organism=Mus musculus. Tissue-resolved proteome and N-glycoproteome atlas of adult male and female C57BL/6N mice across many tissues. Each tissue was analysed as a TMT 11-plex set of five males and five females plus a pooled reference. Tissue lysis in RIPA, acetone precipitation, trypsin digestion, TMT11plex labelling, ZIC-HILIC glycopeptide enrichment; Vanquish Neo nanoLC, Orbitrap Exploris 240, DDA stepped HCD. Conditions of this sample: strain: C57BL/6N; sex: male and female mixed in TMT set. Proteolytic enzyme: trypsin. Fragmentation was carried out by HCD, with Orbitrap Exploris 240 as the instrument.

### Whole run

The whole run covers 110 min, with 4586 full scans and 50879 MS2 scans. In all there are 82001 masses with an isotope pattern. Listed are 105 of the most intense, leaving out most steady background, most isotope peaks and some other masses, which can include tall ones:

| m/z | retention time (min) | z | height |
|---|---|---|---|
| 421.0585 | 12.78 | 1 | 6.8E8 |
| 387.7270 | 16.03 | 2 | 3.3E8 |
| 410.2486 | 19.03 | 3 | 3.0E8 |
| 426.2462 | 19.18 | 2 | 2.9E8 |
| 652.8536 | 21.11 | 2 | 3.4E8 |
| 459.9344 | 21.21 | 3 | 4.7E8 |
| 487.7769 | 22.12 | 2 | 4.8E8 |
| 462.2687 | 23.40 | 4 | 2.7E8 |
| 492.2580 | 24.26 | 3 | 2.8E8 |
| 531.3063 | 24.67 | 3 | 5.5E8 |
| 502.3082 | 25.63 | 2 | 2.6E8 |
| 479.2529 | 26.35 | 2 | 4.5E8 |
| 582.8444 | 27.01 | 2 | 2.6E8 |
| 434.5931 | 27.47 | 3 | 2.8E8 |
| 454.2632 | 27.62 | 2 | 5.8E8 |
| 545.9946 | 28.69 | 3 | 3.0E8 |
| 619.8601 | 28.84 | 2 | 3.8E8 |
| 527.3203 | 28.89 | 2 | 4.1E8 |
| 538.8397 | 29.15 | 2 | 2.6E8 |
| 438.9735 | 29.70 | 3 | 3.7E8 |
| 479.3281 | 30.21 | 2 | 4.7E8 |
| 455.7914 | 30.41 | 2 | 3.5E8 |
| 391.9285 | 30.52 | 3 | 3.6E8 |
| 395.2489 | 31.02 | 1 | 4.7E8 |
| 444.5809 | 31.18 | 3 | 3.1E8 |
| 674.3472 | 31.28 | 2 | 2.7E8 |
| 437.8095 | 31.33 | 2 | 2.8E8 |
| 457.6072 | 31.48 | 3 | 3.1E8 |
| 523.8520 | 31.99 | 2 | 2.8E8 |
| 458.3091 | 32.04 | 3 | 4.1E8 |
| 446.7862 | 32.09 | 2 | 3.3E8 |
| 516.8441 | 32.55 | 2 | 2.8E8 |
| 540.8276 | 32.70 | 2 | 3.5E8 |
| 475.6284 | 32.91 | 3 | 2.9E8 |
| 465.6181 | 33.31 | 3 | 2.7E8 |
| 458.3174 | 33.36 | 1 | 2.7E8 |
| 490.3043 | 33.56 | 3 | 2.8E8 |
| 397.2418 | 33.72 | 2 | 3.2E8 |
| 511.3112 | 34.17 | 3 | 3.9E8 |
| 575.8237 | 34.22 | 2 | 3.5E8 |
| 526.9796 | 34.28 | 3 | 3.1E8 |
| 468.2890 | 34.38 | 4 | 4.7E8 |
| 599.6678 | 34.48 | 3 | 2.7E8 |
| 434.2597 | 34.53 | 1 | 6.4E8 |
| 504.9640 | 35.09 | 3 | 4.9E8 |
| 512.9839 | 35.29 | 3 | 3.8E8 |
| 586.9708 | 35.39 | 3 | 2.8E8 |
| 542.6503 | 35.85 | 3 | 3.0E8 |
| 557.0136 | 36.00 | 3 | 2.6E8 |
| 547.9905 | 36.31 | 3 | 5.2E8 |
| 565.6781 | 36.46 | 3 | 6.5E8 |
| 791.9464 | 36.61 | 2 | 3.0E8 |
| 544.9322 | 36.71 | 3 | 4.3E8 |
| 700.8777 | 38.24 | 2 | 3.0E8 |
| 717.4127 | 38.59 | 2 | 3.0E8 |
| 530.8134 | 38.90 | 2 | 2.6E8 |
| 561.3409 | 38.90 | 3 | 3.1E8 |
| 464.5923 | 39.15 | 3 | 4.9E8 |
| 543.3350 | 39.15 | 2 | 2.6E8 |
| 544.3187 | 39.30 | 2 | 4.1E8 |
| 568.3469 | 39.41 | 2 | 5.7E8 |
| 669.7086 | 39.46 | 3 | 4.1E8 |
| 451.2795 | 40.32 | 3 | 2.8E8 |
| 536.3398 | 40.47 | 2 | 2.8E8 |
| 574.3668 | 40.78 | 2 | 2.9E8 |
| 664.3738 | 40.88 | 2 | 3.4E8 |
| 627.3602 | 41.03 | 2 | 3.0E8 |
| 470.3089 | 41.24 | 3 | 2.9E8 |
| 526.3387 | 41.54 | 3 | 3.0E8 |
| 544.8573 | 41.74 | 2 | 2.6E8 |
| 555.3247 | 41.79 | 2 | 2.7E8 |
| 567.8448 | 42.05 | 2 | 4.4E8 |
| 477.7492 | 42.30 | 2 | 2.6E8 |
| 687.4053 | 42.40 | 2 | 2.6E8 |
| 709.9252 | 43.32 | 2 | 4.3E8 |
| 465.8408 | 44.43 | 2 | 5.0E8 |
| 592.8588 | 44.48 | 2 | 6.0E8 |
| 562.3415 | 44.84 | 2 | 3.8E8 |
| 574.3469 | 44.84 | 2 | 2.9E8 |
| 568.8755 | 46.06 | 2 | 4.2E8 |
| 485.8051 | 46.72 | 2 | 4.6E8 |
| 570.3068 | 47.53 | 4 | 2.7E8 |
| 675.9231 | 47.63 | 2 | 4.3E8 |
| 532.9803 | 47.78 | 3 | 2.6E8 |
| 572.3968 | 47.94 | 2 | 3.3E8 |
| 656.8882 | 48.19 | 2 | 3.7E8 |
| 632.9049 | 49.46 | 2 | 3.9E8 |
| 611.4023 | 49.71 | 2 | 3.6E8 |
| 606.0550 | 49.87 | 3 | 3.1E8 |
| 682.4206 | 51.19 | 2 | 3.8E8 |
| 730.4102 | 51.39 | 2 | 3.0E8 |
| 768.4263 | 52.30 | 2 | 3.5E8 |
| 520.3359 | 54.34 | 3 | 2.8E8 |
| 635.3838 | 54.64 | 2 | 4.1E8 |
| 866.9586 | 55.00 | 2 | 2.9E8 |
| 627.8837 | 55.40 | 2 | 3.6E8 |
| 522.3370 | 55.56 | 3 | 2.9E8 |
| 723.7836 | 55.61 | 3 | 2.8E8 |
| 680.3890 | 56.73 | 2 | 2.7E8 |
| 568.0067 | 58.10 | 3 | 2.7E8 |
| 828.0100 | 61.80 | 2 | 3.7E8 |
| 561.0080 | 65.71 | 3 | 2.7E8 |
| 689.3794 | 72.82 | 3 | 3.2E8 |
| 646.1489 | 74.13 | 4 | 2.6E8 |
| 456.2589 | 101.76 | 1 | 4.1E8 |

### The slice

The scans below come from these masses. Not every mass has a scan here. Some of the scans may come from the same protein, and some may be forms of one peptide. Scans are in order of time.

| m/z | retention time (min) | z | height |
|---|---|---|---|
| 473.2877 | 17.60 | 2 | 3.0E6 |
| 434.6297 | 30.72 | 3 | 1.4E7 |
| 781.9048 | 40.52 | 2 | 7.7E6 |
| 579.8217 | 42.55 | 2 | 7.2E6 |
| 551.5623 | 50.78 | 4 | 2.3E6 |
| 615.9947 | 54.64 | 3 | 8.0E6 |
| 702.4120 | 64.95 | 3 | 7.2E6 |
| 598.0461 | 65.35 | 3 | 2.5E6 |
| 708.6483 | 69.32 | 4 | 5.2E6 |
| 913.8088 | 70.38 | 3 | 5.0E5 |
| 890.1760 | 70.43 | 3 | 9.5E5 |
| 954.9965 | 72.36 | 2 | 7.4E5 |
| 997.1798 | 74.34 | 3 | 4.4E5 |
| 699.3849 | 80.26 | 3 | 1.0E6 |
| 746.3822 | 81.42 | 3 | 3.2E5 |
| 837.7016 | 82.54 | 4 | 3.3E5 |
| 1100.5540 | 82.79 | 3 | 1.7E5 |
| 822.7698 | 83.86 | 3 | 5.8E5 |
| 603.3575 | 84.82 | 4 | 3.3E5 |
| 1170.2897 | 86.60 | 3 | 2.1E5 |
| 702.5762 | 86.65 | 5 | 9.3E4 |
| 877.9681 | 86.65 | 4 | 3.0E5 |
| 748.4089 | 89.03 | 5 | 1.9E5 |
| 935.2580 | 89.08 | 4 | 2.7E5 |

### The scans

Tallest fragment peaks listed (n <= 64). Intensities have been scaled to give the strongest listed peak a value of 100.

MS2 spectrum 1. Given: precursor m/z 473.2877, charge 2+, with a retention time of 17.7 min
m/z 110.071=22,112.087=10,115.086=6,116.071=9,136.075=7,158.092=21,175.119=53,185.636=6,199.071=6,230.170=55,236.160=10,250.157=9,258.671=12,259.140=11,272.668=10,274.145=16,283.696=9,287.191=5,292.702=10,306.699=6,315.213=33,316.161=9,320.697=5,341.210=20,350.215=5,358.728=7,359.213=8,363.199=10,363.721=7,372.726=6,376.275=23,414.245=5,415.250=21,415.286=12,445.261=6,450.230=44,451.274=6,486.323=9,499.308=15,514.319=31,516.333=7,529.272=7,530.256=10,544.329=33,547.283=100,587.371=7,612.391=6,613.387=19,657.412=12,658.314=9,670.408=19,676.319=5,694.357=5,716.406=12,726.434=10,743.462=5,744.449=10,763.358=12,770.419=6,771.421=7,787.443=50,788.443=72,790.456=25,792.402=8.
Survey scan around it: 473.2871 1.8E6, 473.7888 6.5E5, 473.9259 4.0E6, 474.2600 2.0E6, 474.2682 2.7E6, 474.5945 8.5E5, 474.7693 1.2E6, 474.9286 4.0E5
Fragment matches: {"y1 +R": 175.119, "b1 +(tmt)-G": 287.191, "b2 +Q": 415.250, "b3 +V": 514.319, "b4 +V": 613.387, "b5 +G": 670.408, "y1-NH3": 158.092, "y2-NH3": 259.140, "y3-NH3": 316.161, "y4-H2O": 414.245, "a3": 486.323, "immonium R-NH3": 112.087, "cleaved tag": 230.170}
Leading candidate: (tmt)-GQVVGTR
Probability correct: 0.99
Next best: nothing close
Protein: Bifunctional 3'-phosphoadenosine 5'-phosphosulfate synthase 2 (Papss2, O88428) (or a close relative)

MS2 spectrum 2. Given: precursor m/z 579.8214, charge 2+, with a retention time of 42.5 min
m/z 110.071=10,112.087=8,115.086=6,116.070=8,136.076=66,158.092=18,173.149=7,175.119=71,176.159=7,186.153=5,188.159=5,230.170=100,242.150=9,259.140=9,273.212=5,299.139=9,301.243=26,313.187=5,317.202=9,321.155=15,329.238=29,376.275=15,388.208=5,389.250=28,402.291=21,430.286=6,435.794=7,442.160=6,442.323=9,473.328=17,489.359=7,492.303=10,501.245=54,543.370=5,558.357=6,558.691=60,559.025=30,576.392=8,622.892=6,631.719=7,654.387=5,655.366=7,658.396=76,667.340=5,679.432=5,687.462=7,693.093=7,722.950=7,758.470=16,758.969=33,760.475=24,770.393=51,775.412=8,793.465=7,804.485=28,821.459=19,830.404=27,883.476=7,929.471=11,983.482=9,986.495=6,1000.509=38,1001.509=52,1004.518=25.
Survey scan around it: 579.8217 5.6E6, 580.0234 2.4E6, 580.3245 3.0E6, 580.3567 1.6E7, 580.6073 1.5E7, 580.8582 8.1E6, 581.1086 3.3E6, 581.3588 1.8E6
Fragment matches: {"y1 +R": 175.119, "y3 +YY": 501.245, "y6 +LTD": 830.404, "b1 +(tmt)-V": 329.238, "b2 +L": 442.323, "b3 +T": 543.370, "b4 +D": 658.396, "b5 +Y": 821.459, "y1-NH3": 158.092, "y2-NH3": 321.155, "a1": 301.243, "a5": 793.465, "internal-DYY": 442.160, "immonium R-NH3": 112.087, "immonium Y": 136.076, "cleaved tag": 230.170}
Leading candidate: (tmt)-VLTDYYR
Probability correct: 0.70
Next best: (tmt)-VYYDLTR 0.05
Protein: Bifunctional 3'-phosphoadenosine 5'-phosphosulfate synthase 2 (Papss2, O88428), if the peptide is right

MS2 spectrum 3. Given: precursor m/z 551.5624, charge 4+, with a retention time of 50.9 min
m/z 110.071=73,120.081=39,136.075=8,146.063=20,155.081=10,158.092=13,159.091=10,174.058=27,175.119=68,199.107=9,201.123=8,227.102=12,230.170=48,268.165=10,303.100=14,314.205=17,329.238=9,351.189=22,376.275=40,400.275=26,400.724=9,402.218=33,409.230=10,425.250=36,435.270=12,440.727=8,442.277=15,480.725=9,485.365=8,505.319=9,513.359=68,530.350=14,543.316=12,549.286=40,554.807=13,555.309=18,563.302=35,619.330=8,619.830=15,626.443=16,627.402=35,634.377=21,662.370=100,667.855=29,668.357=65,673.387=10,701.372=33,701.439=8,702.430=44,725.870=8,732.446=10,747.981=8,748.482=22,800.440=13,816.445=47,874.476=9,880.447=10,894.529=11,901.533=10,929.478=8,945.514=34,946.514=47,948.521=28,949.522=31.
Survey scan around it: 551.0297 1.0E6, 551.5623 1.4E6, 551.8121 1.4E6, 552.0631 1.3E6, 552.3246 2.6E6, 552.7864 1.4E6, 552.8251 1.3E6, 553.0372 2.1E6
Fragment matches: {"y1 +K(tmt)": 376.275, "y6++": 554.807, "y7++ +E": 619.330, "y8++ +P": 667.855, "b1 +(tmt)-V": 329.238, "b2 +A": 400.275, "b3 +L": 513.359, "b4 +L": 626.443, "a3": 485.365, "immonium H": 110.071, "immonium F": 120.081, "immonium Y": 136.075, "cleaved tag": 230.170, "y6++ isotope": 555.309}
Leading candidate: (tmt)-VALLQDPEFYEHRK(tmt)
Probability correct: 0.99
Next best: nothing close
Protein: Bifunctional 3'-phosphoadenosine 5'-phosphosulfate synthase 2 (Papss2, O88428)
Apparently also in the isolation window: (tmt)-FADVIPM(ox)NLPHR, 3+, precursor 552.30. Ions: y1 175.119, y3 409.230, b3 563.302, b4 662.370, y7 880.447

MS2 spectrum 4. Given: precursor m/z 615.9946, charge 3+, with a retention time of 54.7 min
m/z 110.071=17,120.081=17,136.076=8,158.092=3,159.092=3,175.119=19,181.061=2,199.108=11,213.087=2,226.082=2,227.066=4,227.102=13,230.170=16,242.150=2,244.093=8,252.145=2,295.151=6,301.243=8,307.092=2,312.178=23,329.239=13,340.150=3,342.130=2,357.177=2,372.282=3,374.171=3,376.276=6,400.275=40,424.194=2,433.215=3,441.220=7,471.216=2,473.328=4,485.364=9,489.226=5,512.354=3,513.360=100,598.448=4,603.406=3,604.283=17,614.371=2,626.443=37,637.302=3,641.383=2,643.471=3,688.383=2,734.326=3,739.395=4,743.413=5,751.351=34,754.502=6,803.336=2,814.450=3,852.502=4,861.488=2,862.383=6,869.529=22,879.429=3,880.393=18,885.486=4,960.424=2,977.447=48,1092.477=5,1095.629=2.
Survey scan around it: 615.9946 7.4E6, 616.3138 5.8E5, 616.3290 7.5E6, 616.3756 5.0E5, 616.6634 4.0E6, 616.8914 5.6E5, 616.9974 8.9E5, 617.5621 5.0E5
Relative to scan 3, this peptide measures about 357.26 Da lighter. Shared peaks include scan 3's b1, b2, b3 and b4. Moved by the same mass, divided by the ion's charge: scan 3's y8++ to 489.226 (y7++ here).
Fragment matches: {"y1 +R": 175.119, "y2 +H": 312.178, "y3 +E": 441.220, "y4 +Y": 604.283, "y5 +F": 751.351, "y6 +E": 880.393, "y7 +P": 977.447, "y7++": 489.226, "y8 +D": 1092.477, "b1 +(tmt)-V": 329.239, "b2 +A": 400.275, "b3 +L": 513.360, "b4 +L": 626.443, "b5 +Q": 754.502, "b6 +D": 869.529, "b8 +PE": 1095.629, "y1-NH3": 158.092, "y2-NH3": 295.151, "y3-NH3": 424.194, "y5-NH3": 734.326, "y6-H2O": 862.383, "y7-NH3": 960.424, "b6-NH3": 852.502, "a1": 301.243, "a2": 372.282, "a3": 485.364, "a4": 598.448, "internal-PE-CO": 199.108, "internal-DP": 213.087, "internal-PE": 227.102, "internal-LQ": 242.150, "internal-QD": 244.093, "internal-DPE": 342.130, "internal-LQD": 357.177, "internal-PEF": 374.171, "internal-PEFYEH": 803.336, "immonium H": 110.071, "immonium F": 120.081, "immonium Y": 136.076, "cleaved tag": 230.170}
Leading candidate: (tmt)-VALLQDPEFYEHR
Probability correct: 0.99
Next best: nothing close
Protein: Bifunctional 3'-phosphoadenosine 5'-phosphosulfate synthase 2 (Papss2, O88428)

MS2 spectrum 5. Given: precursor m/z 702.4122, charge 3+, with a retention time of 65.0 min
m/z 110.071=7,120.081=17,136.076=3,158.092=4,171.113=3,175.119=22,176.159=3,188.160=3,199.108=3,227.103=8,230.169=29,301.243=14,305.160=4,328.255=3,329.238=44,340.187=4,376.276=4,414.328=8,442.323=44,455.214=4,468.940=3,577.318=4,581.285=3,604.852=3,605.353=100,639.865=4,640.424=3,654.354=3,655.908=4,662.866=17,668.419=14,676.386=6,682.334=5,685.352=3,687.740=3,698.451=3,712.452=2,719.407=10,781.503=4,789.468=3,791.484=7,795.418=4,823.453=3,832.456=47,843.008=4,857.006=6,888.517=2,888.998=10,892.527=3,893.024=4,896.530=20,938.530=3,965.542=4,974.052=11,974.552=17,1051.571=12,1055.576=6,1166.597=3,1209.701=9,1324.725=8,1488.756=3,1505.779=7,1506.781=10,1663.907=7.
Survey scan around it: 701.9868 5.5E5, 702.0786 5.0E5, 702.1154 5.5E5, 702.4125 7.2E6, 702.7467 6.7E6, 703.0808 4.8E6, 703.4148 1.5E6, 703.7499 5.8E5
Fragment matches: none
Leading candidate: unknown

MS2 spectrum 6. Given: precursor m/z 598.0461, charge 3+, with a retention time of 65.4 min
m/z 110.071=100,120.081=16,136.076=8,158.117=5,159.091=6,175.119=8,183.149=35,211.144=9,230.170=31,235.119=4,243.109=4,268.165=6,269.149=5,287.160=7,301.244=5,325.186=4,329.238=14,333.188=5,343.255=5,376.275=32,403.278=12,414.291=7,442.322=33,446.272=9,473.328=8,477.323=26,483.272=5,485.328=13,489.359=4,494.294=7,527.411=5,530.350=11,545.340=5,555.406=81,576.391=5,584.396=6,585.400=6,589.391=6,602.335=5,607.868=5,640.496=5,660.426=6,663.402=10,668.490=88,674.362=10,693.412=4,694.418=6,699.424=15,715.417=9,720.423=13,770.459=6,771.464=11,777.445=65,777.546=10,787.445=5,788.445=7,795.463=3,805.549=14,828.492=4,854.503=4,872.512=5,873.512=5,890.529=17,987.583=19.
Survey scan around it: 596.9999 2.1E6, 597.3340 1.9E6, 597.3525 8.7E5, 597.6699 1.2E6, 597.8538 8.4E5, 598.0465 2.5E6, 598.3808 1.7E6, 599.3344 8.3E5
Fragment matches: {"y1 +K(tmt)": 376.275, "y2 +T": 477.323, "y3 +W": 663.402, "y4 +G": 720.423, "y5 +G": 777.445, "y6 +L": 890.529, "y7 +P": 987.583, "y7++": 494.294, "b1 +(tmt)-V": 329.238, "b2 +L": 442.322, "b3 +L": 555.406, "b4 +L": 668.490, "b5 +H": 805.549, "b5++": 403.278, "y6-H2O": 872.512, "a1": 301.244, "a3": 527.411, "a4": 640.496, "internal-PL-CO": 183.149, "internal-PL": 211.144, "internal-HP": 235.119, "internal-PLG": 268.165, "internal-PLGG": 325.186, "immonium H": 110.071, "immonium W": 159.091, "cleaved tag": 230.170}
Leading candidate: (tmt)-VLLLHPLGGWTK(tmt)
Probability correct: 0.99
Next best: nothing close
Protein: Bifunctional 3'-phosphoadenosine 5'-phosphosulfate synthase 2 (Papss2, O88428) (or a close relative)

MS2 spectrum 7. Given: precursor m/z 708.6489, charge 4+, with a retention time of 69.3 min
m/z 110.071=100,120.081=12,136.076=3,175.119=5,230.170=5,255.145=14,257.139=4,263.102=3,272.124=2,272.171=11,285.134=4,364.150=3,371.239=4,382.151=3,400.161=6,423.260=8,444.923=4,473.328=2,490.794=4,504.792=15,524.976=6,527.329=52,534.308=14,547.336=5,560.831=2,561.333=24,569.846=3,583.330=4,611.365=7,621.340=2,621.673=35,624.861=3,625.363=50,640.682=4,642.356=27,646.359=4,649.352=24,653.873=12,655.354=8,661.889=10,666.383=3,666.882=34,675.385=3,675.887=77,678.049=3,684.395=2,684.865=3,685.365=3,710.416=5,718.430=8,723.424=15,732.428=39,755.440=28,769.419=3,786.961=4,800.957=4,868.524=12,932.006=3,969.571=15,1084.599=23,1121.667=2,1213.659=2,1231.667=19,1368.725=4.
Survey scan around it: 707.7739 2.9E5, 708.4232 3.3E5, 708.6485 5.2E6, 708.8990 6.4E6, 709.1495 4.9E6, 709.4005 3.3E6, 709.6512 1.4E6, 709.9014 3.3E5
Fragment matches: {"y1 +R": 175.119, "y2 +P": 272.171, "y3 +V": 371.239, "y5 +GV": 527.329, "y6 +D": 642.356, "y7 +L": 755.440, "y8 +L": 868.524, "y9 +T": 969.571, "y10 +D": 1084.599, "y11 +F": 1231.667, "y12 +H": 1368.725, "y12++": 684.865, "b3++ +(tmt)-EK(tmt)E": 423.260, "b4++ +Y": 504.792, "b5 +L": 1121.667, "b5++": 561.333, "b6++ +Q": 625.363, "b7++ +T": 675.887, "b8++ +L": 732.428, "b9++ +H": 800.957, "b9+++": 534.308, "b10+++ +F": 583.330, "b11++ +D": 932.006, "b11+++": 621.673, "b12+++ +T": 655.354, "y2-NH3": 255.145, "y11-H2O": 1213.659, "b7-H2O++": 666.882, "b8-H2O++": 723.424, "internal-HF-CO": 257.139, "internal-FD": 263.102, "internal-DGV": 272.124, "internal-HF": 285.134, "internal-FDT": 364.150, "internal-HFD": 400.161, "immonium H": 110.071, "immonium F": 120.081, "immonium Y": 136.076, "cleaved tag": 230.170, "y12++ isotope": 685.365}
Leading candidate: (tmt)-EK(tmt)EYLQTLHFDTLLDGVVPR
Probability correct: 0.98
Next best: nothing close
Protein: Bifunctional 3'-phosphoadenosine 5'-phosphosulfate synthase 2 (Papss2, O88428)

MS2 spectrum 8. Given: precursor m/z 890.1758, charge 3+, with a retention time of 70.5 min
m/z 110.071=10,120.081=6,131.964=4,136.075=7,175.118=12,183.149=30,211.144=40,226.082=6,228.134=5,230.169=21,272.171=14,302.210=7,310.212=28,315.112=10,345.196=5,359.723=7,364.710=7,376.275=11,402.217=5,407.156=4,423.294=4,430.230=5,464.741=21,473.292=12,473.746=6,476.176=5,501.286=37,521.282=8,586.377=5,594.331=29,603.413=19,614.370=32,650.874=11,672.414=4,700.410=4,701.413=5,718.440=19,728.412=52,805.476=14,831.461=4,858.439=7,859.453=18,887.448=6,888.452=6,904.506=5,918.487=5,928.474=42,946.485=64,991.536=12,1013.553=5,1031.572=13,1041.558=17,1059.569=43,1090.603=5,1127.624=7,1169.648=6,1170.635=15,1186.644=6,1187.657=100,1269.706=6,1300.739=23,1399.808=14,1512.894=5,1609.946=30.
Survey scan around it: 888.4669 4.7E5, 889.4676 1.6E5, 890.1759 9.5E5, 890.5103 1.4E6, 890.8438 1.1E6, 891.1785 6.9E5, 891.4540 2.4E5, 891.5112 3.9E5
Fragment matches: {"y1 +R": 175.118, "y3 +K(tmt)A": 603.413, "y3++": 302.210, "y4 +D": 718.440, "y4++": 359.723, "y6 +AD": 904.506, "y7 +S": 991.536, "y8 +V": 1090.603, "y9 +P": 1187.657, "y9++": 594.331, "y10 +L": 1300.739, "y10++": 650.874, "y11 +V": 1399.808, "y11++": 700.410, "y12 +I": 1512.894, "y13 +P": 1609.946, "y13++": 805.476, "b1 +(tmt)-D": 345.196, "b2 +G": 402.217, "b3 +V": 501.286, "b4 +I": 614.370, "b5 +N": 728.412, "b6 +M": 859.453, "b7 +S": 946.485, "b8 +I": 1059.569, "b10 +PI": 1269.706, "y4-NH3": 701.413, "y9-H2O": 1169.648, "y9-NH3": 1170.635, "b7-H2O": 928.474, "b8-H2O": 1041.558, "a3": 473.292, "a4": 586.377, "a6": 831.461, "a7": 918.487, "a8": 1031.572, "internal-IP-CO": 183.149, "internal-IP": 211.144, "internal-IN": 228.134, "internal-PIV": 310.212, "internal-IPIV": 423.294, "cleaved tag": 230.169}
Leading candidate: (tmt)-DGVINMSIPIVLPVSADDK(tmt)AR
Probability correct: 0.99
Next best: nothing close
Protein: Bifunctional 3'-phosphoadenosine 5'-phosphosulfate synthase 2 (Papss2, O88428)

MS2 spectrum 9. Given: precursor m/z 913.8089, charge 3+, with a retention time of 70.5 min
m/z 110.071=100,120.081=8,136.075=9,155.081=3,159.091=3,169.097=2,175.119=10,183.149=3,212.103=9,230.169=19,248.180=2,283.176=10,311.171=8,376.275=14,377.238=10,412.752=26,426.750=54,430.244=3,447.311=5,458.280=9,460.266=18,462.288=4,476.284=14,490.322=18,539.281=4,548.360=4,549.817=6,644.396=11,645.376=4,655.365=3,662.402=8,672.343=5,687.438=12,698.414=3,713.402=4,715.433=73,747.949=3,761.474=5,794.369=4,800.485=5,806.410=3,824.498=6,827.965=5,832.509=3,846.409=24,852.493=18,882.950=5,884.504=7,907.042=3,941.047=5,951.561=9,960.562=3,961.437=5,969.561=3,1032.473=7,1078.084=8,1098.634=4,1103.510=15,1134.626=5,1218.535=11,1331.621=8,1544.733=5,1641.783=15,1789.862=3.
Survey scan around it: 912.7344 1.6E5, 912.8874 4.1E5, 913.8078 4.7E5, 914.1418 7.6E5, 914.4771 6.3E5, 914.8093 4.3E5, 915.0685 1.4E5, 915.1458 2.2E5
Fragment matches: {"y1 +R": 175.119, "y3 +WV": 460.266, "y5 +PD": 672.343, "y7 +SS": 846.409, "y8 +D": 961.437, "y9 +A": 1032.473, "y10 +A": 1103.510, "y11 +D": 1218.535, "y12 +L": 1331.621, "y15 +GGV": 1544.733, "y16 +P": 1641.783, "b1 +(tmt)-F": 377.238, "b2 +L": 490.322, "b4 +PG": 644.396, "b5 +A": 715.433, "b6 +H": 852.493, "b6++": 426.750, "b7 +V": 951.561, "b7++": 476.284, "b8 +F": 1098.634, "b8++": 549.817, "b11++ +PGG": 655.365, "a5": 687.438, "a6": 824.498, "internal-PG": 155.081, "internal-PGG": 212.103, "internal-PGGV": 311.171, "internal-PGGVLD": 539.281, "immonium H": 110.071, "immonium F": 120.081, "immonium W": 159.091, "cleaved tag": 230.169}
Leading candidate: (tmt)-FLPGAHVFPGGVLDAADSSPDWVR
Probability correct: 0.99
Next best: nothing close
Protein: Acyl-coenzyme A diphosphatase NUDT19 (Nudt19, P11930)

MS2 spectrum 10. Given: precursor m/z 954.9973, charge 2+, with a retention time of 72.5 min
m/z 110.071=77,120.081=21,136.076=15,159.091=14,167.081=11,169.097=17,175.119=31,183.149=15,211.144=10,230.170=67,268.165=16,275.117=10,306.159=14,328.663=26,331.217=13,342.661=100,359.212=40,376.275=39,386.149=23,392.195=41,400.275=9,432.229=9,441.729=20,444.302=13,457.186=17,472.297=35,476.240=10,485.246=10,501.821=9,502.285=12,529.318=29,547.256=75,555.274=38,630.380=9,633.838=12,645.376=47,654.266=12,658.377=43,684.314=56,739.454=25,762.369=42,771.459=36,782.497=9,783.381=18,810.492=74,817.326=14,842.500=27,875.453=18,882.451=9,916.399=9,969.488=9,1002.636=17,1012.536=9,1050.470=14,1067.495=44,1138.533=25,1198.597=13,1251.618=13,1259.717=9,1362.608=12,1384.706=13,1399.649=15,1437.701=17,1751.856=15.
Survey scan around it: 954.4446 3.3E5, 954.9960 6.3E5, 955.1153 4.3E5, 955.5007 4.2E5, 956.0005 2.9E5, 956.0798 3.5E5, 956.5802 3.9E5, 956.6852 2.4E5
Fragment matches: {"y1 +R": 175.119, "y2 +M": 306.159, "y8": 1067.495, "y9 +A": 1138.533, "y10 +L": 1251.618, "y11 +W": 1437.701, "b1 +(tmt)-E": 359.212, "b2 +I": 472.297, "b3 +W": 658.377, "b4 +L": 771.459, "b5 +A": 842.500, "y8-NH3": 1050.470, "a1": 331.217, "a2": 444.302, "a3": 630.380, "immonium F": 120.081, "immonium Y": 136.076, "immonium W": 159.091, "cleaved tag": 230.170}
Leading candidate: (tmt)-EIWLAPPQFYEMR
Probability correct: 0.99
Next best: nothing close
Protein: Acyl-coenzyme A diphosphatase NUDT19 (Nudt19, P11930)

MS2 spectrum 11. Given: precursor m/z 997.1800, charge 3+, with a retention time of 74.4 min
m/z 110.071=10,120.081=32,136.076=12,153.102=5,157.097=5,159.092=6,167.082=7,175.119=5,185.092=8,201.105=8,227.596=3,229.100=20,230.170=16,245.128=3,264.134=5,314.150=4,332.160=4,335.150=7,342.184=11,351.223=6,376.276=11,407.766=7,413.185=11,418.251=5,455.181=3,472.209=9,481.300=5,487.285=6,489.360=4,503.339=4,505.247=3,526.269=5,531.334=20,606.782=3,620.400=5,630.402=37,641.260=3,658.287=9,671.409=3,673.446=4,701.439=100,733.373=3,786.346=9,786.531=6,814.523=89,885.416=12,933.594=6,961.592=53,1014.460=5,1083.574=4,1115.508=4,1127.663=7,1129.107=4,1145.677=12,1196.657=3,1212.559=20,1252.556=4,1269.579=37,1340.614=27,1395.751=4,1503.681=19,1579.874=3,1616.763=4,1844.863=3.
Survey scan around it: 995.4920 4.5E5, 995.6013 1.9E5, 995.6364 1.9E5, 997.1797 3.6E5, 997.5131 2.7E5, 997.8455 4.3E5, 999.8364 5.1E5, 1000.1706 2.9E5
Fragment matches: {"y1 +R": 175.119, "y2 +C(cam)": 335.150, "y3 +H": 472.209, "y4 +W": 658.287, "y5 +Q": 786.346, "y6 +V": 885.416, "y7 +E": 1014.460, "y8 +T": 1115.508, "y9 +P": 1212.559, "y9++": 606.782, "y10 +G": 1269.579, "y11 +A": 1340.614, "y12 +Y": 1503.681, "y13 +L": 1616.763, "y15 +PM": 1844.863, "b2 +(tmt)-ST": 418.251, "b3 +I": 531.334, "b4 +V": 630.402, "b5 +A": 701.439, "b6 +I": 814.523, "b7 +F": 961.592, "b9 +PS": 1145.677, "y3-NH3": 455.181, "y4-NH3": 641.260, "y10-NH3": 1252.556, "b9-H2O": 1127.663, "a3": 503.339, "a5": 673.446, "a6": 786.531, "a7": 933.594, "internal-PS-CO": 157.097, "internal-PS-H2O": 167.082, "internal-PS": 185.092, "internal-PM-CO": 201.105, "internal-PM": 229.100, "internal-FP": 245.128, "internal-FPS-H2O": 314.150, "internal-FPS": 332.160, "internal-PML": 342.184, "internal-PSPM": 413.185, "internal-PMLY": 505.247, "internal-PSPML": 526.269, "immonium H": 110.071, "immonium F": 120.081, "immonium Y": 136.076, "immonium W": 159.092, "cleaved tag": 230.170}
Leading candidate: (tmt)-STIVAIFPSPMLYAGPTEVQWHC(cam)R
Probability correct: 0.99
Next best: nothing close
Protein: Bifunctional 3'-phosphoadenosine 5'-phosphosulfate synthase 2 (Papss2, O88428)

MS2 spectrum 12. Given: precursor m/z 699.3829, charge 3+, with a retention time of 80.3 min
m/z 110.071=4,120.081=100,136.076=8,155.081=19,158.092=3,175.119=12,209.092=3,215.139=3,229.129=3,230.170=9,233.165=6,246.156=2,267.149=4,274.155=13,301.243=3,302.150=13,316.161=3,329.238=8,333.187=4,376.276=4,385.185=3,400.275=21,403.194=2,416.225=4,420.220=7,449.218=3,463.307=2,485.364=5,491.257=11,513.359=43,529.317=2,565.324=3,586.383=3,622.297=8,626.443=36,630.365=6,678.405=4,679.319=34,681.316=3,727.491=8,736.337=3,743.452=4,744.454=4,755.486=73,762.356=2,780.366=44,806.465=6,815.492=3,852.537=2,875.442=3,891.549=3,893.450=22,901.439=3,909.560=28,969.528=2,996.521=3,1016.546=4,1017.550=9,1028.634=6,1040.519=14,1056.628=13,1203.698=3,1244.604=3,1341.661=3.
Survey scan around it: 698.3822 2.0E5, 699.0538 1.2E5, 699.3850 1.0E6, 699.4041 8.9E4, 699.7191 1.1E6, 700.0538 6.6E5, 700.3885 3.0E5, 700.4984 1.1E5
Fragment matches: {"y1 +R": 175.119, "y2 +A": 246.156, "y3 +S": 333.187, "y4 +S": 420.220, "y5 +A": 491.257, "y6 +M": 622.297, "y7 +G": 679.319, "y8 +T": 780.366, "y9 +L": 893.450, "y10 +F": 1040.519, "y12 +GF": 1244.604, "y13 +P": 1341.661, "b1 +(tmt)-V": 329.238, "b2 +A": 400.275, "b3 +I": 513.359, "b4 +I": 626.443, "b5 +E": 755.486, "b6 +P": 852.537, "b7 +G": 909.560, "b8 +F": 1056.628, "b9 +F": 1203.698, "y1-NH3": 158.092, "y2-NH3": 229.129, "y3-NH3": 316.161, "y4-NH3": 403.194, "y8-H2O": 762.356, "y9-H2O": 875.442, "b7-H2O": 891.549, "a1": 301.243, "a3": 485.364, "a5": 727.491, "a8": 1028.634, "internal-PG": 155.081, "internal-LT": 215.139, "internal-PGF": 302.150, "internal-PGFF": 449.218, "immonium F": 120.081, "cleaved tag": 230.170}
Leading candidate: (tmt)-VAIIEPGFFLTGMASSAR
Probability correct: 0.99
Next best: nothing close
Protein: Retinol dehydrogenase 19 (Rdh19, G5E8H9)

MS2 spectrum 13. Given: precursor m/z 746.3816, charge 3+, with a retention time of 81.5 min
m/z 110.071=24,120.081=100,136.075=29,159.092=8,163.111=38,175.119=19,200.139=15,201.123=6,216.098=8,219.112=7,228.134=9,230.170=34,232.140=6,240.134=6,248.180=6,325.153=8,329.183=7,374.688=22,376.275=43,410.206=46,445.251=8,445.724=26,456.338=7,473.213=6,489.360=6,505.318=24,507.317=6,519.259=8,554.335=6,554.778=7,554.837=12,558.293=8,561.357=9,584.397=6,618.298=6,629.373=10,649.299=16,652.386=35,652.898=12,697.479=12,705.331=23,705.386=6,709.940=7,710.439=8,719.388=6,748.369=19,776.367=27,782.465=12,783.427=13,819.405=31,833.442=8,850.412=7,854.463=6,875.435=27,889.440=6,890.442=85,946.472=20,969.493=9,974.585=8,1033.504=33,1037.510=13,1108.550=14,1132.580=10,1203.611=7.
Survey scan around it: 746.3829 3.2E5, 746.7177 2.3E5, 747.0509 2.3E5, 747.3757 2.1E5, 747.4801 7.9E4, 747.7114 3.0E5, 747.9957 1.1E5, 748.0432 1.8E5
Fragment matches: {"y1 +K(tmt)": 376.275, "y2 +E": 505.318, "y3 +F": 652.386, "y4 +M": 783.427, "y5 +A": 854.463, "y6 +D": 969.493, "b2 +NL": 228.134, "b3-H2O": 325.153, "a2": 200.139, "internal-QLS": 329.183, "immonium F": 120.081, "cleaved tag": 230.170}
Leading candidate: NLDQEQLSQVLDAMFEK(tmt)
Probability correct: 0.90
Next best: nothing close
Protein: cAMP-dependent protein kinase type II-alpha regulatory subunit (Prkar2a, P12367)

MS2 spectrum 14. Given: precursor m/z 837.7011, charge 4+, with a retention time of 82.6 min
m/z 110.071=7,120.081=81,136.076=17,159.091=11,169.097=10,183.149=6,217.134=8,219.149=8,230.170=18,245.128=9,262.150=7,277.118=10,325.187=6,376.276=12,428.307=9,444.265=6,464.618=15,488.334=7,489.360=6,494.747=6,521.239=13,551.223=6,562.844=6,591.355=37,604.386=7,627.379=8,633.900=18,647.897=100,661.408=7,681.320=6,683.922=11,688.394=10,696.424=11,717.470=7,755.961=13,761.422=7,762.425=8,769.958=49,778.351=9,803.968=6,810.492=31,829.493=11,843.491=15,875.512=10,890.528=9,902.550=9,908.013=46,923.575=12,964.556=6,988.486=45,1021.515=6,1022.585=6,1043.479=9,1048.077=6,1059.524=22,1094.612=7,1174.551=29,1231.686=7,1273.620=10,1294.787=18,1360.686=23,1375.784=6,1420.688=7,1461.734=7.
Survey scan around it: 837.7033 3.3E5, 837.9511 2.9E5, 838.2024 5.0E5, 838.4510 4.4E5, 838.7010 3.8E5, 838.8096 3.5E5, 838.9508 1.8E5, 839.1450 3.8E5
Fragment matches: {"y2 +SR": 262.150, "y4 +C(cam)E": 551.223, "y6 +NI": 778.351, "y8 +PL": 988.486, "y8++": 494.747, "y9 +A": 1059.524, "y10 +D": 1174.551, "y11 +V": 1273.620, "y12 +F": 1420.688, "b6++": 562.844, "b7++ +G": 591.355, "b8 +L": 1294.787, "b8++": 647.897, "b9++ +P": 696.424, "b9+++": 464.618, "b10++ +F": 769.958, "b11++ +F": 843.491, "b12++ +E": 908.013, "b13++ +I": 964.556, "internal-AP": 169.097, "internal-PF-CO": 217.134, "internal-PF": 245.128, "internal-FE": 277.118, "internal-PLN": 325.187, "internal-PFFE": 521.239, "immonium H": 110.071, "immonium F": 120.081, "cleaved tag": 230.170}
Leading candidate: (tmt)-K(tmt)IHESAGLPFFEIFVDAPLNIC(cam)ESR
Probability correct: 0.99
Next best: nothing close
Protein: Bifunctional 3'-phosphoadenosine 5'-phosphosulfate synthase 2 (Papss2, O88428)

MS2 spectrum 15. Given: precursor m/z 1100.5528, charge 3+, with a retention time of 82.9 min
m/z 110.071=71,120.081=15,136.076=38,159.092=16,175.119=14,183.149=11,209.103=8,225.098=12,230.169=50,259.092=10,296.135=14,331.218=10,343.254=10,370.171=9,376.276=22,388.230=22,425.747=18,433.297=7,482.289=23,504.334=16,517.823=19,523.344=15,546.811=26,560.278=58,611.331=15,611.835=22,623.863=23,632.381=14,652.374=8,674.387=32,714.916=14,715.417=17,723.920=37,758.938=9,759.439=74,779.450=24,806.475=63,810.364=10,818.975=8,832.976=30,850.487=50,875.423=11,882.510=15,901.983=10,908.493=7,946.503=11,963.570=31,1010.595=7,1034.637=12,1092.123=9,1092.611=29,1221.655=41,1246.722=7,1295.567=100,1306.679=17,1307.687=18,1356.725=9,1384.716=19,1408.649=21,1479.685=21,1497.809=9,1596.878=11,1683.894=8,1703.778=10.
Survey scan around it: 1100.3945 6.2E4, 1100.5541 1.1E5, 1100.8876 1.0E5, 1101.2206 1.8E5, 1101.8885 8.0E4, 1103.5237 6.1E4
Fragment matches: {"y1 +R": 175.119, "y3 +NV": 388.230, "y5 +GD": 560.278, "y8 +SLD": 875.423, "y11 +PC(cam)Y": 1295.567, "y12 +I": 1408.649, "y13 +A": 1479.685, "y15 +SH": 1703.778, "b1 +(tmt)-T": 331.218, "b4 +TIS": 632.381, "b5 +F": 779.450, "b6 +A": 850.487, "b7 +L": 963.570, "b8 +E": 1092.611, "b9 +E": 1221.655, "b10 +Y": 1384.716, "b11 +L": 1497.809, "b12 +V": 1596.878, "b13 +S": 1683.894, "b15++ +HA": 946.503, "b14-H2O++": 901.983, "a10": 1356.725, "internal-HA": 209.103, "internal-SH": 225.098, "internal-EE": 259.092, "internal-SHA": 296.135, "immonium H": 110.071, "immonium F": 120.081, "immonium Y": 136.076, "cleaved tag": 230.169}
Leading candidate: (tmt)-TTISFALEEYLVSHAIPC(cam)YSLDGDNVR
Probability correct: 0.99
Next best: nothing close
Protein: Bifunctional 3'-phosphoadenosine 5'-phosphosulfate synthase 2 (Papss2, O88428)

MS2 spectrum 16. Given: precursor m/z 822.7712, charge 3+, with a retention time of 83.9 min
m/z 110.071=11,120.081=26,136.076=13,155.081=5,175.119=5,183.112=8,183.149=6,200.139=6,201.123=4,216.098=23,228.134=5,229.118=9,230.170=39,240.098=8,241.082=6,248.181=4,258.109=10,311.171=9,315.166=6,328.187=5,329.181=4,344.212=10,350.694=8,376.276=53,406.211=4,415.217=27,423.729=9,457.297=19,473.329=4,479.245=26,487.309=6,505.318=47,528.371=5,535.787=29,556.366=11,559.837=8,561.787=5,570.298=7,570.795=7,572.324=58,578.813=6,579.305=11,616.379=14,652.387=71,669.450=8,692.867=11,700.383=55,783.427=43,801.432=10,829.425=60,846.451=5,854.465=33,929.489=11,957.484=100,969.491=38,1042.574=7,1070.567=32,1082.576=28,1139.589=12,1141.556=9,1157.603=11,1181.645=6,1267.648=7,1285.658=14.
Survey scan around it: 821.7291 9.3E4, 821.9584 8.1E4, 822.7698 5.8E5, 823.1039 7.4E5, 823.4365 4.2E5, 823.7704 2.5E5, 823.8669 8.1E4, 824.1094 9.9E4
Relative to scan 13, this peptide measures about 229.17 Da heavier. Shared peaks include scan 13's y1, y2, y3, y4, y5 and y6. Moved by the same mass: that scan's b2 to 457.297.
Fragment matches: {"y1 +K(tmt)": 376.276, "y2 +E": 505.318, "y3 +F": 652.387, "y4 +M": 783.427, "y5 +A": 854.465, "y6 +D": 969.491, "y7 +L": 1082.576, "y8 +V": 1181.645, "b1 +(tmt)-N": 344.212, "b2 +L": 457.297, "b3 +D": 572.324, "b4 +Q": 700.383, "b5 +E": 829.425, "b6 +Q": 957.484, "b7 +L": 1070.567, "b8 +S": 1157.603, "b9 +Q": 1285.658, "y2-H2O": 487.309, "b8-H2O": 1139.589, "b9-H2O": 1267.648, "a5": 801.432, "a6": 929.489, "a7": 1042.574, "internal-LS-H2O": 183.112, "internal-QV-CO": 200.139, "internal-LS": 201.123, "internal-SQ": 216.098, "internal-QV": 228.134, "internal-LD": 229.118, "internal-QE-H2O": 240.098, "internal-QE": 258.109, "internal-QLS-H2O": 311.171, "internal-SQV": 315.166, "internal-VLD": 328.187, "internal-QLS": 329.181, "immonium F": 120.081, "cleaved tag": 230.170}
Leading candidate: (tmt)-NLDQEQLSQVLDAMFEK(tmt)
Probability correct: 0.99
Next best: nothing close
Protein: cAMP-dependent protein kinase type II-alpha regulatory subunit (Prkar2a, P12367)

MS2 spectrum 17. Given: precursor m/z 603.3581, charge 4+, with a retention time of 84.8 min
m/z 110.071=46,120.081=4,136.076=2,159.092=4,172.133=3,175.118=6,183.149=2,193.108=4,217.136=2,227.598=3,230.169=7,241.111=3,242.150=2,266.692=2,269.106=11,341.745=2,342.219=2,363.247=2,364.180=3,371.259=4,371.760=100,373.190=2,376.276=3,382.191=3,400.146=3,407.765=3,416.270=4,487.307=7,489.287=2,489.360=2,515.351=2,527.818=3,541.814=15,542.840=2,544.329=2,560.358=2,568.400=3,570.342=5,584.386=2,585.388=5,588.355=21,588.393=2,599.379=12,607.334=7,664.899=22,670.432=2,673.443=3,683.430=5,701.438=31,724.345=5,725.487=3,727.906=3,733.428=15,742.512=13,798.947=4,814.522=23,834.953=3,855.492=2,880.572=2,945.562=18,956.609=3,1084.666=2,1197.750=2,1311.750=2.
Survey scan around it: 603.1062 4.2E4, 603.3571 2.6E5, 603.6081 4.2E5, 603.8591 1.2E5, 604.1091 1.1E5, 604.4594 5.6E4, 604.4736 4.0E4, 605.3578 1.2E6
Fragment matches: {"y1 +R": 175.118, "y2++ +K(tmt)": 266.692, "y4 +PL": 742.512, "y4++": 371.760, "y6 +VD": 956.609, "y7 +Q": 1084.666, "y7++": 542.840, "y8 +L": 1197.750, "y8++": 599.379, "y9++ +M": 664.899, "y10++ +H": 733.428, "y10+++": 489.287, "y11++ +M": 798.947, "y12++ +L": 855.492, "b2 +(tmt)-SV": 416.270, "b3 +A": 487.307, "b4 +T": 588.355, "b5 +L": 701.438, "b6 +L": 814.522, "b7 +M": 945.562, "b8++ +H": 541.814, "b9++ +M": 607.334, "b11++ +LQ": 727.906, "b13++ +VD": 834.953, "y2-NH3": 515.351, "y4-NH3": 725.487, "y4-NH3++": 363.247, "b4-H2O": 570.342, "b5-H2O": 683.430, "a4": 560.358, "a5": 673.443, "internal-MH-CO": 241.111, "internal-LQ": 242.150, "internal-MH": 269.106, "internal-MLQ": 373.190, "internal-LMH": 382.191, "internal-MHM": 400.146, "internal-PLK(tmt)": 568.400, "immonium H": 110.071, "cleaved tag": 230.169}
Leading candidate: (tmt)-SVATLLMHMLQVDPLK(tmt)R
Probability correct: 0.99
Next best: nothing close
Protein: 5'-AMP-activated protein kinase catalytic subunit alpha-2 (Prkaa2, Q8BRK8)

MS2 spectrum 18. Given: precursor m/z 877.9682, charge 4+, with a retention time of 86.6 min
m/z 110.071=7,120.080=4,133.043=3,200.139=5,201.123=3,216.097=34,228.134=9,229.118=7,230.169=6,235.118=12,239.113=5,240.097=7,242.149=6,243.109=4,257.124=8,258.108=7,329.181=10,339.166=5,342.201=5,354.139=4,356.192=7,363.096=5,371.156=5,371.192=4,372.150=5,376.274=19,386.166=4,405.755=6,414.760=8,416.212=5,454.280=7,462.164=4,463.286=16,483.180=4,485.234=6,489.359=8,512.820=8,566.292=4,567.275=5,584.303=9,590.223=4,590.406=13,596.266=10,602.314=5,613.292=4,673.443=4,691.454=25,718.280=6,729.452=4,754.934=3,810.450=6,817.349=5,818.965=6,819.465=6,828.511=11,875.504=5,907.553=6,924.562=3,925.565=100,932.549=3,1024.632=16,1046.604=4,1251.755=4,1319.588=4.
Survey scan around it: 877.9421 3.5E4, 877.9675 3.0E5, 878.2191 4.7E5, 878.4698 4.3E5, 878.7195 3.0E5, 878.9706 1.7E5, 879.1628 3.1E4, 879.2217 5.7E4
Fragment matches: {"y1 +K(tmt)": 376.274, "y2 +I": 489.359, "y3 +T": 590.406, "y4 +T": 691.454, "y5 +H": 828.511, "y5++": 414.760, "y6 +P": 925.565, "y6++": 463.286, "y7 +V": 1024.632, "y7++": 512.820, "y9 +NI": 1251.755, "y11++ +EQ": 754.934, "y12++ +Q": 818.965, "y13++ +L": 875.504, "b2 +TN": 216.097, "b3 +L": 329.181, "b4 +S": 416.212, "b6 +SV": 602.314, "b12": 1319.588, "y4-H2O": 673.443, "y5-H2O++": 405.755, "y6-H2O": 907.553, "y6-H2O++": 454.280, "y12-NH3++": 810.450, "b5-H2O": 485.234, "b6-H2O": 584.303, "internal-NL-CO": 200.139, "internal-LS": 201.123, "internal-NL": 228.134, "internal-VE": 229.118, "internal-PH": 235.118, "internal-HT": 239.113, "internal-QE-H2O": 240.097, "internal-LQ": 242.149, "internal-QN": 243.109, "internal-QQ": 257.124, "internal-QE": 258.108, "internal-VEL": 342.201, "internal-EQN-H2O": 354.139, "internal-VQQ": 356.192, "internal-SDC(cam)": 363.096, "internal-LQE": 371.192, "internal-EQN": 372.150, "internal-QEQ": 386.166, "internal-VSDC(cam)": 462.164, "immonium H": 110.071, "immonium C(cam)": 133.043, "cleaved tag": 230.169, "y12++ isotope": 819.465}
Leading candidate: TNLSSVSDC(cam)VQQVVELLQEQNIVPHTTIK(tmt)
Probability correct: 0.99
Next best: nothing close
Protein: Bifunctional 3'-phosphoadenosine 5'-phosphosulfate synthase 2 (Papss2, O88428)

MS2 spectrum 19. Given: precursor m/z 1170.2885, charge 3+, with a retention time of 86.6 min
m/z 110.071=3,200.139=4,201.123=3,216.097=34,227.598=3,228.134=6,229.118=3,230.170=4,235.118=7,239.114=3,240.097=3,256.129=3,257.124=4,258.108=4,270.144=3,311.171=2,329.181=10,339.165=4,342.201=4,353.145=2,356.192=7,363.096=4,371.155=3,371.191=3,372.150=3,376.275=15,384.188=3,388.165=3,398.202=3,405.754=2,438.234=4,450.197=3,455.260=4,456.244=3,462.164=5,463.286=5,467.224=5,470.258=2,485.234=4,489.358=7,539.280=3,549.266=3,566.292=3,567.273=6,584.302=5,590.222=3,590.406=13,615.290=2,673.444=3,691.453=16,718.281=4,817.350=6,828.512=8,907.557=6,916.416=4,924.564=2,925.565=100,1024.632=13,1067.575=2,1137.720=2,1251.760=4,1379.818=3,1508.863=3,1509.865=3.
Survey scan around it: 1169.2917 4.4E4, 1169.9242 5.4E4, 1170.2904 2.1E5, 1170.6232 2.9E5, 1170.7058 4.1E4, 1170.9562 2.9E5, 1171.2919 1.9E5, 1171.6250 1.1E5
The same neutral mass as scan 18, at another charge and at about the same time. Recurring here: scan 18's y2, y3, y4, y5, y6, y6++, y7 and y9.
Fragment matches: {"y1 +K(tmt)": 376.275, "y2 +I": 489.358, "y3 +T": 590.406, "y4 +T": 691.453, "y5 +H": 828.512, "y6 +P": 925.565, "y6++": 463.286, "y7 +V": 1024.632, "y8 +I": 1137.720, "y9 +N": 1251.760, "y10 +Q": 1379.818, "y11 +E": 1508.863, "b2 +TN": 216.097, "b3 +L": 329.181, "y4-H2O": 673.444, "y5-H2O++": 405.754, "y6-H2O": 907.557, "b3-H2O": 311.171, "b4-H2O": 398.202, "b5-H2O": 485.234, "b6-H2O": 584.302, "internal-NL-CO": 200.139, "internal-LS": 201.123, "internal-NL": 228.134, "internal-VE": 229.118, "internal-PH": 235.118, "internal-HT": 239.114, "internal-QE-H2O": 240.097, "internal-QQ": 257.124, "internal-QE": 258.108, "internal-VEL": 342.201, "internal-VQQ": 356.192, "internal-SDC(cam)": 363.096, "internal-LQE": 371.191, "internal-EQN": 372.150, "internal-C(cam)VQ": 388.165, "internal-VQQV": 455.260, "internal-QVVE": 456.244, "internal-VSDC(cam)": 462.164, "immonium H": 110.071, "cleaved tag": 230.170, "y11 isotope": 1509.865}
Leading candidate: TNLSSVSDC(cam)VQQVVELLQEQNIVPHTTIK(tmt)
Probability correct: 0.90
Next best: nothing close
Protein: Bifunctional 3'-phosphoadenosine 5'-phosphosulfate synthase 2 (Papss2, O88428)

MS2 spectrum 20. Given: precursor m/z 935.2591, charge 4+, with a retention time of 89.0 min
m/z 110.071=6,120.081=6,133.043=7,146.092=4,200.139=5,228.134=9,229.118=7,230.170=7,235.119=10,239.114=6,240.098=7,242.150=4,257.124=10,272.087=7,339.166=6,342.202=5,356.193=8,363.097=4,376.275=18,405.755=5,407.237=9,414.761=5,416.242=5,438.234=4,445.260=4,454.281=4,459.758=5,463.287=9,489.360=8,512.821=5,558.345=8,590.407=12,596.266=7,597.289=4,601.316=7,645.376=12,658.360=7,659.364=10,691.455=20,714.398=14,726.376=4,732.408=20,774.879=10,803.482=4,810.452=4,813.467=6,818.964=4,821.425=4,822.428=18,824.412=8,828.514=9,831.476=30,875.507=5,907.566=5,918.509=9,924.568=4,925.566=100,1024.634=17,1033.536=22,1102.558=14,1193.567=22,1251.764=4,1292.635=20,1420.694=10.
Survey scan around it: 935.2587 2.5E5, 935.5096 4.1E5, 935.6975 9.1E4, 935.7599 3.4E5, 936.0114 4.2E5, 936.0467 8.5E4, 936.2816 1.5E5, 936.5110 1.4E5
Against scan 18, this peptide measures about 229.16 Da heavier. The peaks in common include that scan's y5++, y6, y6++, y7, y7++, y9, y12++ and y13++. Moved by the same mass: scan 18's b2 to 445.260, b3 to 558.345, b4 to 645.376, b6 to 831.476.
Fragment matches: {"y1 +K(tmt)": 376.275, "y2 +I": 489.360, "y3 +T": 590.407, "y4 +T": 691.455, "y5 +H": 828.514, "y5++": 414.761, "y6 +P": 925.566, "y6++": 463.287, "y7 +V": 1024.634, "y7++": 512.821, "y9 +NI": 1251.764, "y12++ +QEQ": 818.964, "y13++ +L": 875.507, "b2 +(tmt)-TN": 445.260, "b3 +L": 558.345, "b4 +S": 645.376, "b5 +S": 732.408, "b6 +V": 831.476, "b7 +S": 918.509, "b8 +D": 1033.536, "b9 +C(cam)": 1193.567, "b10 +V": 1292.635, "b11 +Q": 1420.694, "y5-H2O++": 405.755, "y6-H2O++": 454.281, "y12-NH3++": 810.452, "b5-H2O": 714.398, "b6-H2O": 813.467, "a6": 803.482, "internal-NL-CO": 200.139, "internal-NL": 228.134, "internal-VE": 229.118, "internal-PH": 235.119, "internal-HT": 239.114, "internal-LQ": 242.150, "internal-QQ": 257.124, "internal-VEL": 342.202, "internal-VQQ": 356.193, "internal-SDC(cam)": 363.097, "immonium H": 110.071, "immonium C(cam)": 133.043, "cleaved tag": 230.170}
Leading candidate: (tmt)-TNLSSVSDC(cam)VQQVVELLQEQNIVPHTTIK(tmt)
Probability correct: 0.99
Next best: nothing close
Protein: Bifunctional 3'-phosphoadenosine 5'-phosphosulfate synthase 2 (Papss2, O88428)

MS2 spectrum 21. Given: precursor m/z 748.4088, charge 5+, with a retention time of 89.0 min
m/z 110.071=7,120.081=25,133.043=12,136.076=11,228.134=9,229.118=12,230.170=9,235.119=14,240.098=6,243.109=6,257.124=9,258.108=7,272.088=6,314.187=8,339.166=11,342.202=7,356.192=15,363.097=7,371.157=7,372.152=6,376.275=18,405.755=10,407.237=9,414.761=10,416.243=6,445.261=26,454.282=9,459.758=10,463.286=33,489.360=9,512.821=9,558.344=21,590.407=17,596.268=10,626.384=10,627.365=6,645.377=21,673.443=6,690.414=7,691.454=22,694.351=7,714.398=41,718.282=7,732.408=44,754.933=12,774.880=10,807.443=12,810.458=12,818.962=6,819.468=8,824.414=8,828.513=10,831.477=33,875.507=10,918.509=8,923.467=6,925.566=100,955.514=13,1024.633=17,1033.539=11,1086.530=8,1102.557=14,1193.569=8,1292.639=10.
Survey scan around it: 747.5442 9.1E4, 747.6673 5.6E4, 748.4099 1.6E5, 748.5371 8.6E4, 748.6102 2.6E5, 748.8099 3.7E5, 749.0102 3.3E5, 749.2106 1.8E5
Same neutral mass as scan 20, in a different charge state and at about the same time. Shared peaks include that scan's y5, y5++, y6, y6++, y7, y7++, y12++ and y13++.
Fragment matches: {"y1 +K(tmt)": 376.275, "y2 +I": 489.360, "y3 +T": 590.407, "y4 +T": 691.454, "y5 +H": 828.513, "y5++": 414.761, "y6 +P": 925.566, "y6++": 463.286, "y7 +V": 1024.633, "y7++": 512.821, "y9++ +NI": 626.384, "y10++ +Q": 690.414, "y11++ +E": 754.933, "y12++ +Q": 818.962, "y13++ +L": 875.507, "b2 +(tmt)-TN": 445.261, "b3 +L": 558.344, "b4 +S": 645.377, "b5 +S": 732.408, "b6 +V": 831.477, "b7 +S": 918.509, "b8 +D": 1033.539, "b9 +C(cam)": 1193.569, "b10 +V": 1292.639, "y4-H2O": 673.443, "y5-H2O++": 405.755, "y6-H2O++": 454.282, "y12-NH3++": 810.458, "b4-H2O": 627.365, "b5-H2O": 714.398, "internal-NL": 228.134, "internal-VE": 229.118, "internal-PH": 235.119, "internal-QE-H2O": 240.098, "internal-QN": 243.109, "internal-QQ": 257.124, "internal-QE": 258.108, "internal-VEL": 342.202, "internal-VQQ": 356.192, "internal-SDC(cam)": 363.097, "internal-EQN": 372.152, "immonium H": 110.071, "immonium C(cam)": 133.043, "cleaved tag": 230.170, "y12++ isotope": 819.468}
Leading candidate: (tmt)-TNLSSVSDC(cam)VQQVVELLQEQNIVPHTTIK(tmt)
Probability correct: 0.99
Next best: nothing close
Protein: Bifunctional 3'-phosphoadenosine 5'-phosphosulfate synthase 2 (Papss2, O88428)

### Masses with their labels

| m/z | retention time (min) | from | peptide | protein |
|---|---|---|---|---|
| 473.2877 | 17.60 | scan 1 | (tmt)-GQVVGTR | Papss2 (or a close relative) |
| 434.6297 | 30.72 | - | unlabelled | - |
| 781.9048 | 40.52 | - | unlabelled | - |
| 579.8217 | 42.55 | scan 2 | (tmt)-VLTDYYR (uncertain) | Papss2, if the peptide is right |
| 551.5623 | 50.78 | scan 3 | (tmt)-VALLQDPEFYEHRK(tmt) | Papss2 |
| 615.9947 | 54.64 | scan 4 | (tmt)-VALLQDPEFYEHR | Papss2 |
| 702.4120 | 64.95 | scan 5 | unlabelled | - |
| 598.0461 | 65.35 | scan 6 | (tmt)-VLLLHPLGGWTK(tmt) | Papss2 (or a close relative) |
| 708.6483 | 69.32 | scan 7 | (tmt)-EK(tmt)EYLQTLHFDTLLDGVVPR | Papss2 |
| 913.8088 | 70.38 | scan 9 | (tmt)-FLPGAHVFPGGVLDAADSSPDWVR | Nudt19 |
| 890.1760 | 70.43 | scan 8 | (tmt)-DGVINMSIPIVLPVSADDK(tmt)AR | Papss2 |
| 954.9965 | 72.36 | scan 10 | (tmt)-EIWLAPPQFYEMR | Nudt19 |
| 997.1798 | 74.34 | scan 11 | (tmt)-STIVAIFPSPMLYAGPTEVQWHC(cam)R | Papss2 |
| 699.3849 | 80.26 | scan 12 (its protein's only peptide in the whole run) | (tmt)-VAIIEPGFFLTGMASSAR | Rdh19 (rests on one peptide) |
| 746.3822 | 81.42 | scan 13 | NLDQEQLSQVLDAMFEK(tmt) | Prkar2a |
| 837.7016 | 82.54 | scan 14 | (tmt)-K(tmt)IHESAGLPFFEIFVDAPLNIC(cam)ESR | Papss2 |
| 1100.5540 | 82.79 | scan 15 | (tmt)-TTISFALEEYLVSHAIPC(cam)YSLDGDNVR | Papss2 |
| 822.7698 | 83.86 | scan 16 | (tmt)-NLDQEQLSQVLDAMFEK(tmt) | Prkar2a |
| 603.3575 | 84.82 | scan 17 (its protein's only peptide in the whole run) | (tmt)-SVATLLMHMLQVDPLK(tmt)R | Prkaa2 (rests on one peptide) |
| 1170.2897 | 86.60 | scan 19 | TNLSSVSDC(cam)VQQVVELLQEQNIVPHTTIK(tmt) | Papss2 |
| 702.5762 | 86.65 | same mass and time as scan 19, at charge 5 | TNLSSVSDC(cam)VQQVVELLQEQNIVPHTTIK(tmt) | Papss2 |
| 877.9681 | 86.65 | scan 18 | TNLSSVSDC(cam)VQQVVELLQEQNIVPHTTIK(tmt) | Papss2 |
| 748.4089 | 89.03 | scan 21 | (tmt)-TNLSSVSDC(cam)VQQVVELLQEQNIVPHTTIK(tmt) | Papss2 |
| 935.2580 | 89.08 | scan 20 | (tmt)-TNLSSVSDC(cam)VQQVVELLQEQNIVPHTTIK(tmt) | Papss2 |

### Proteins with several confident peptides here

- Scans 1, 3, 4, 6, 7, 8, 11, 14, 15, 18, 19, 20 and 21: 10 peptides of Bifunctional 3'-phosphoadenosine 5'-phosphosulfate synthase 2 (Papss2, O88428). These scans cover residues 32-38, 57-83, 135-159, 195-223, 275-315, 331-344, 444-455 and 481-504 of its 621 residues. 2 of the peptides could also come from a close relative. Scan 2 may belong here too.
- Scans 9 and 10: 2 peptides of Acyl-coenzyme A diphosphatase NUDT19 (Nudt19, P11930). These scans cover residues 40-63 and 232-244 of its 357 residues.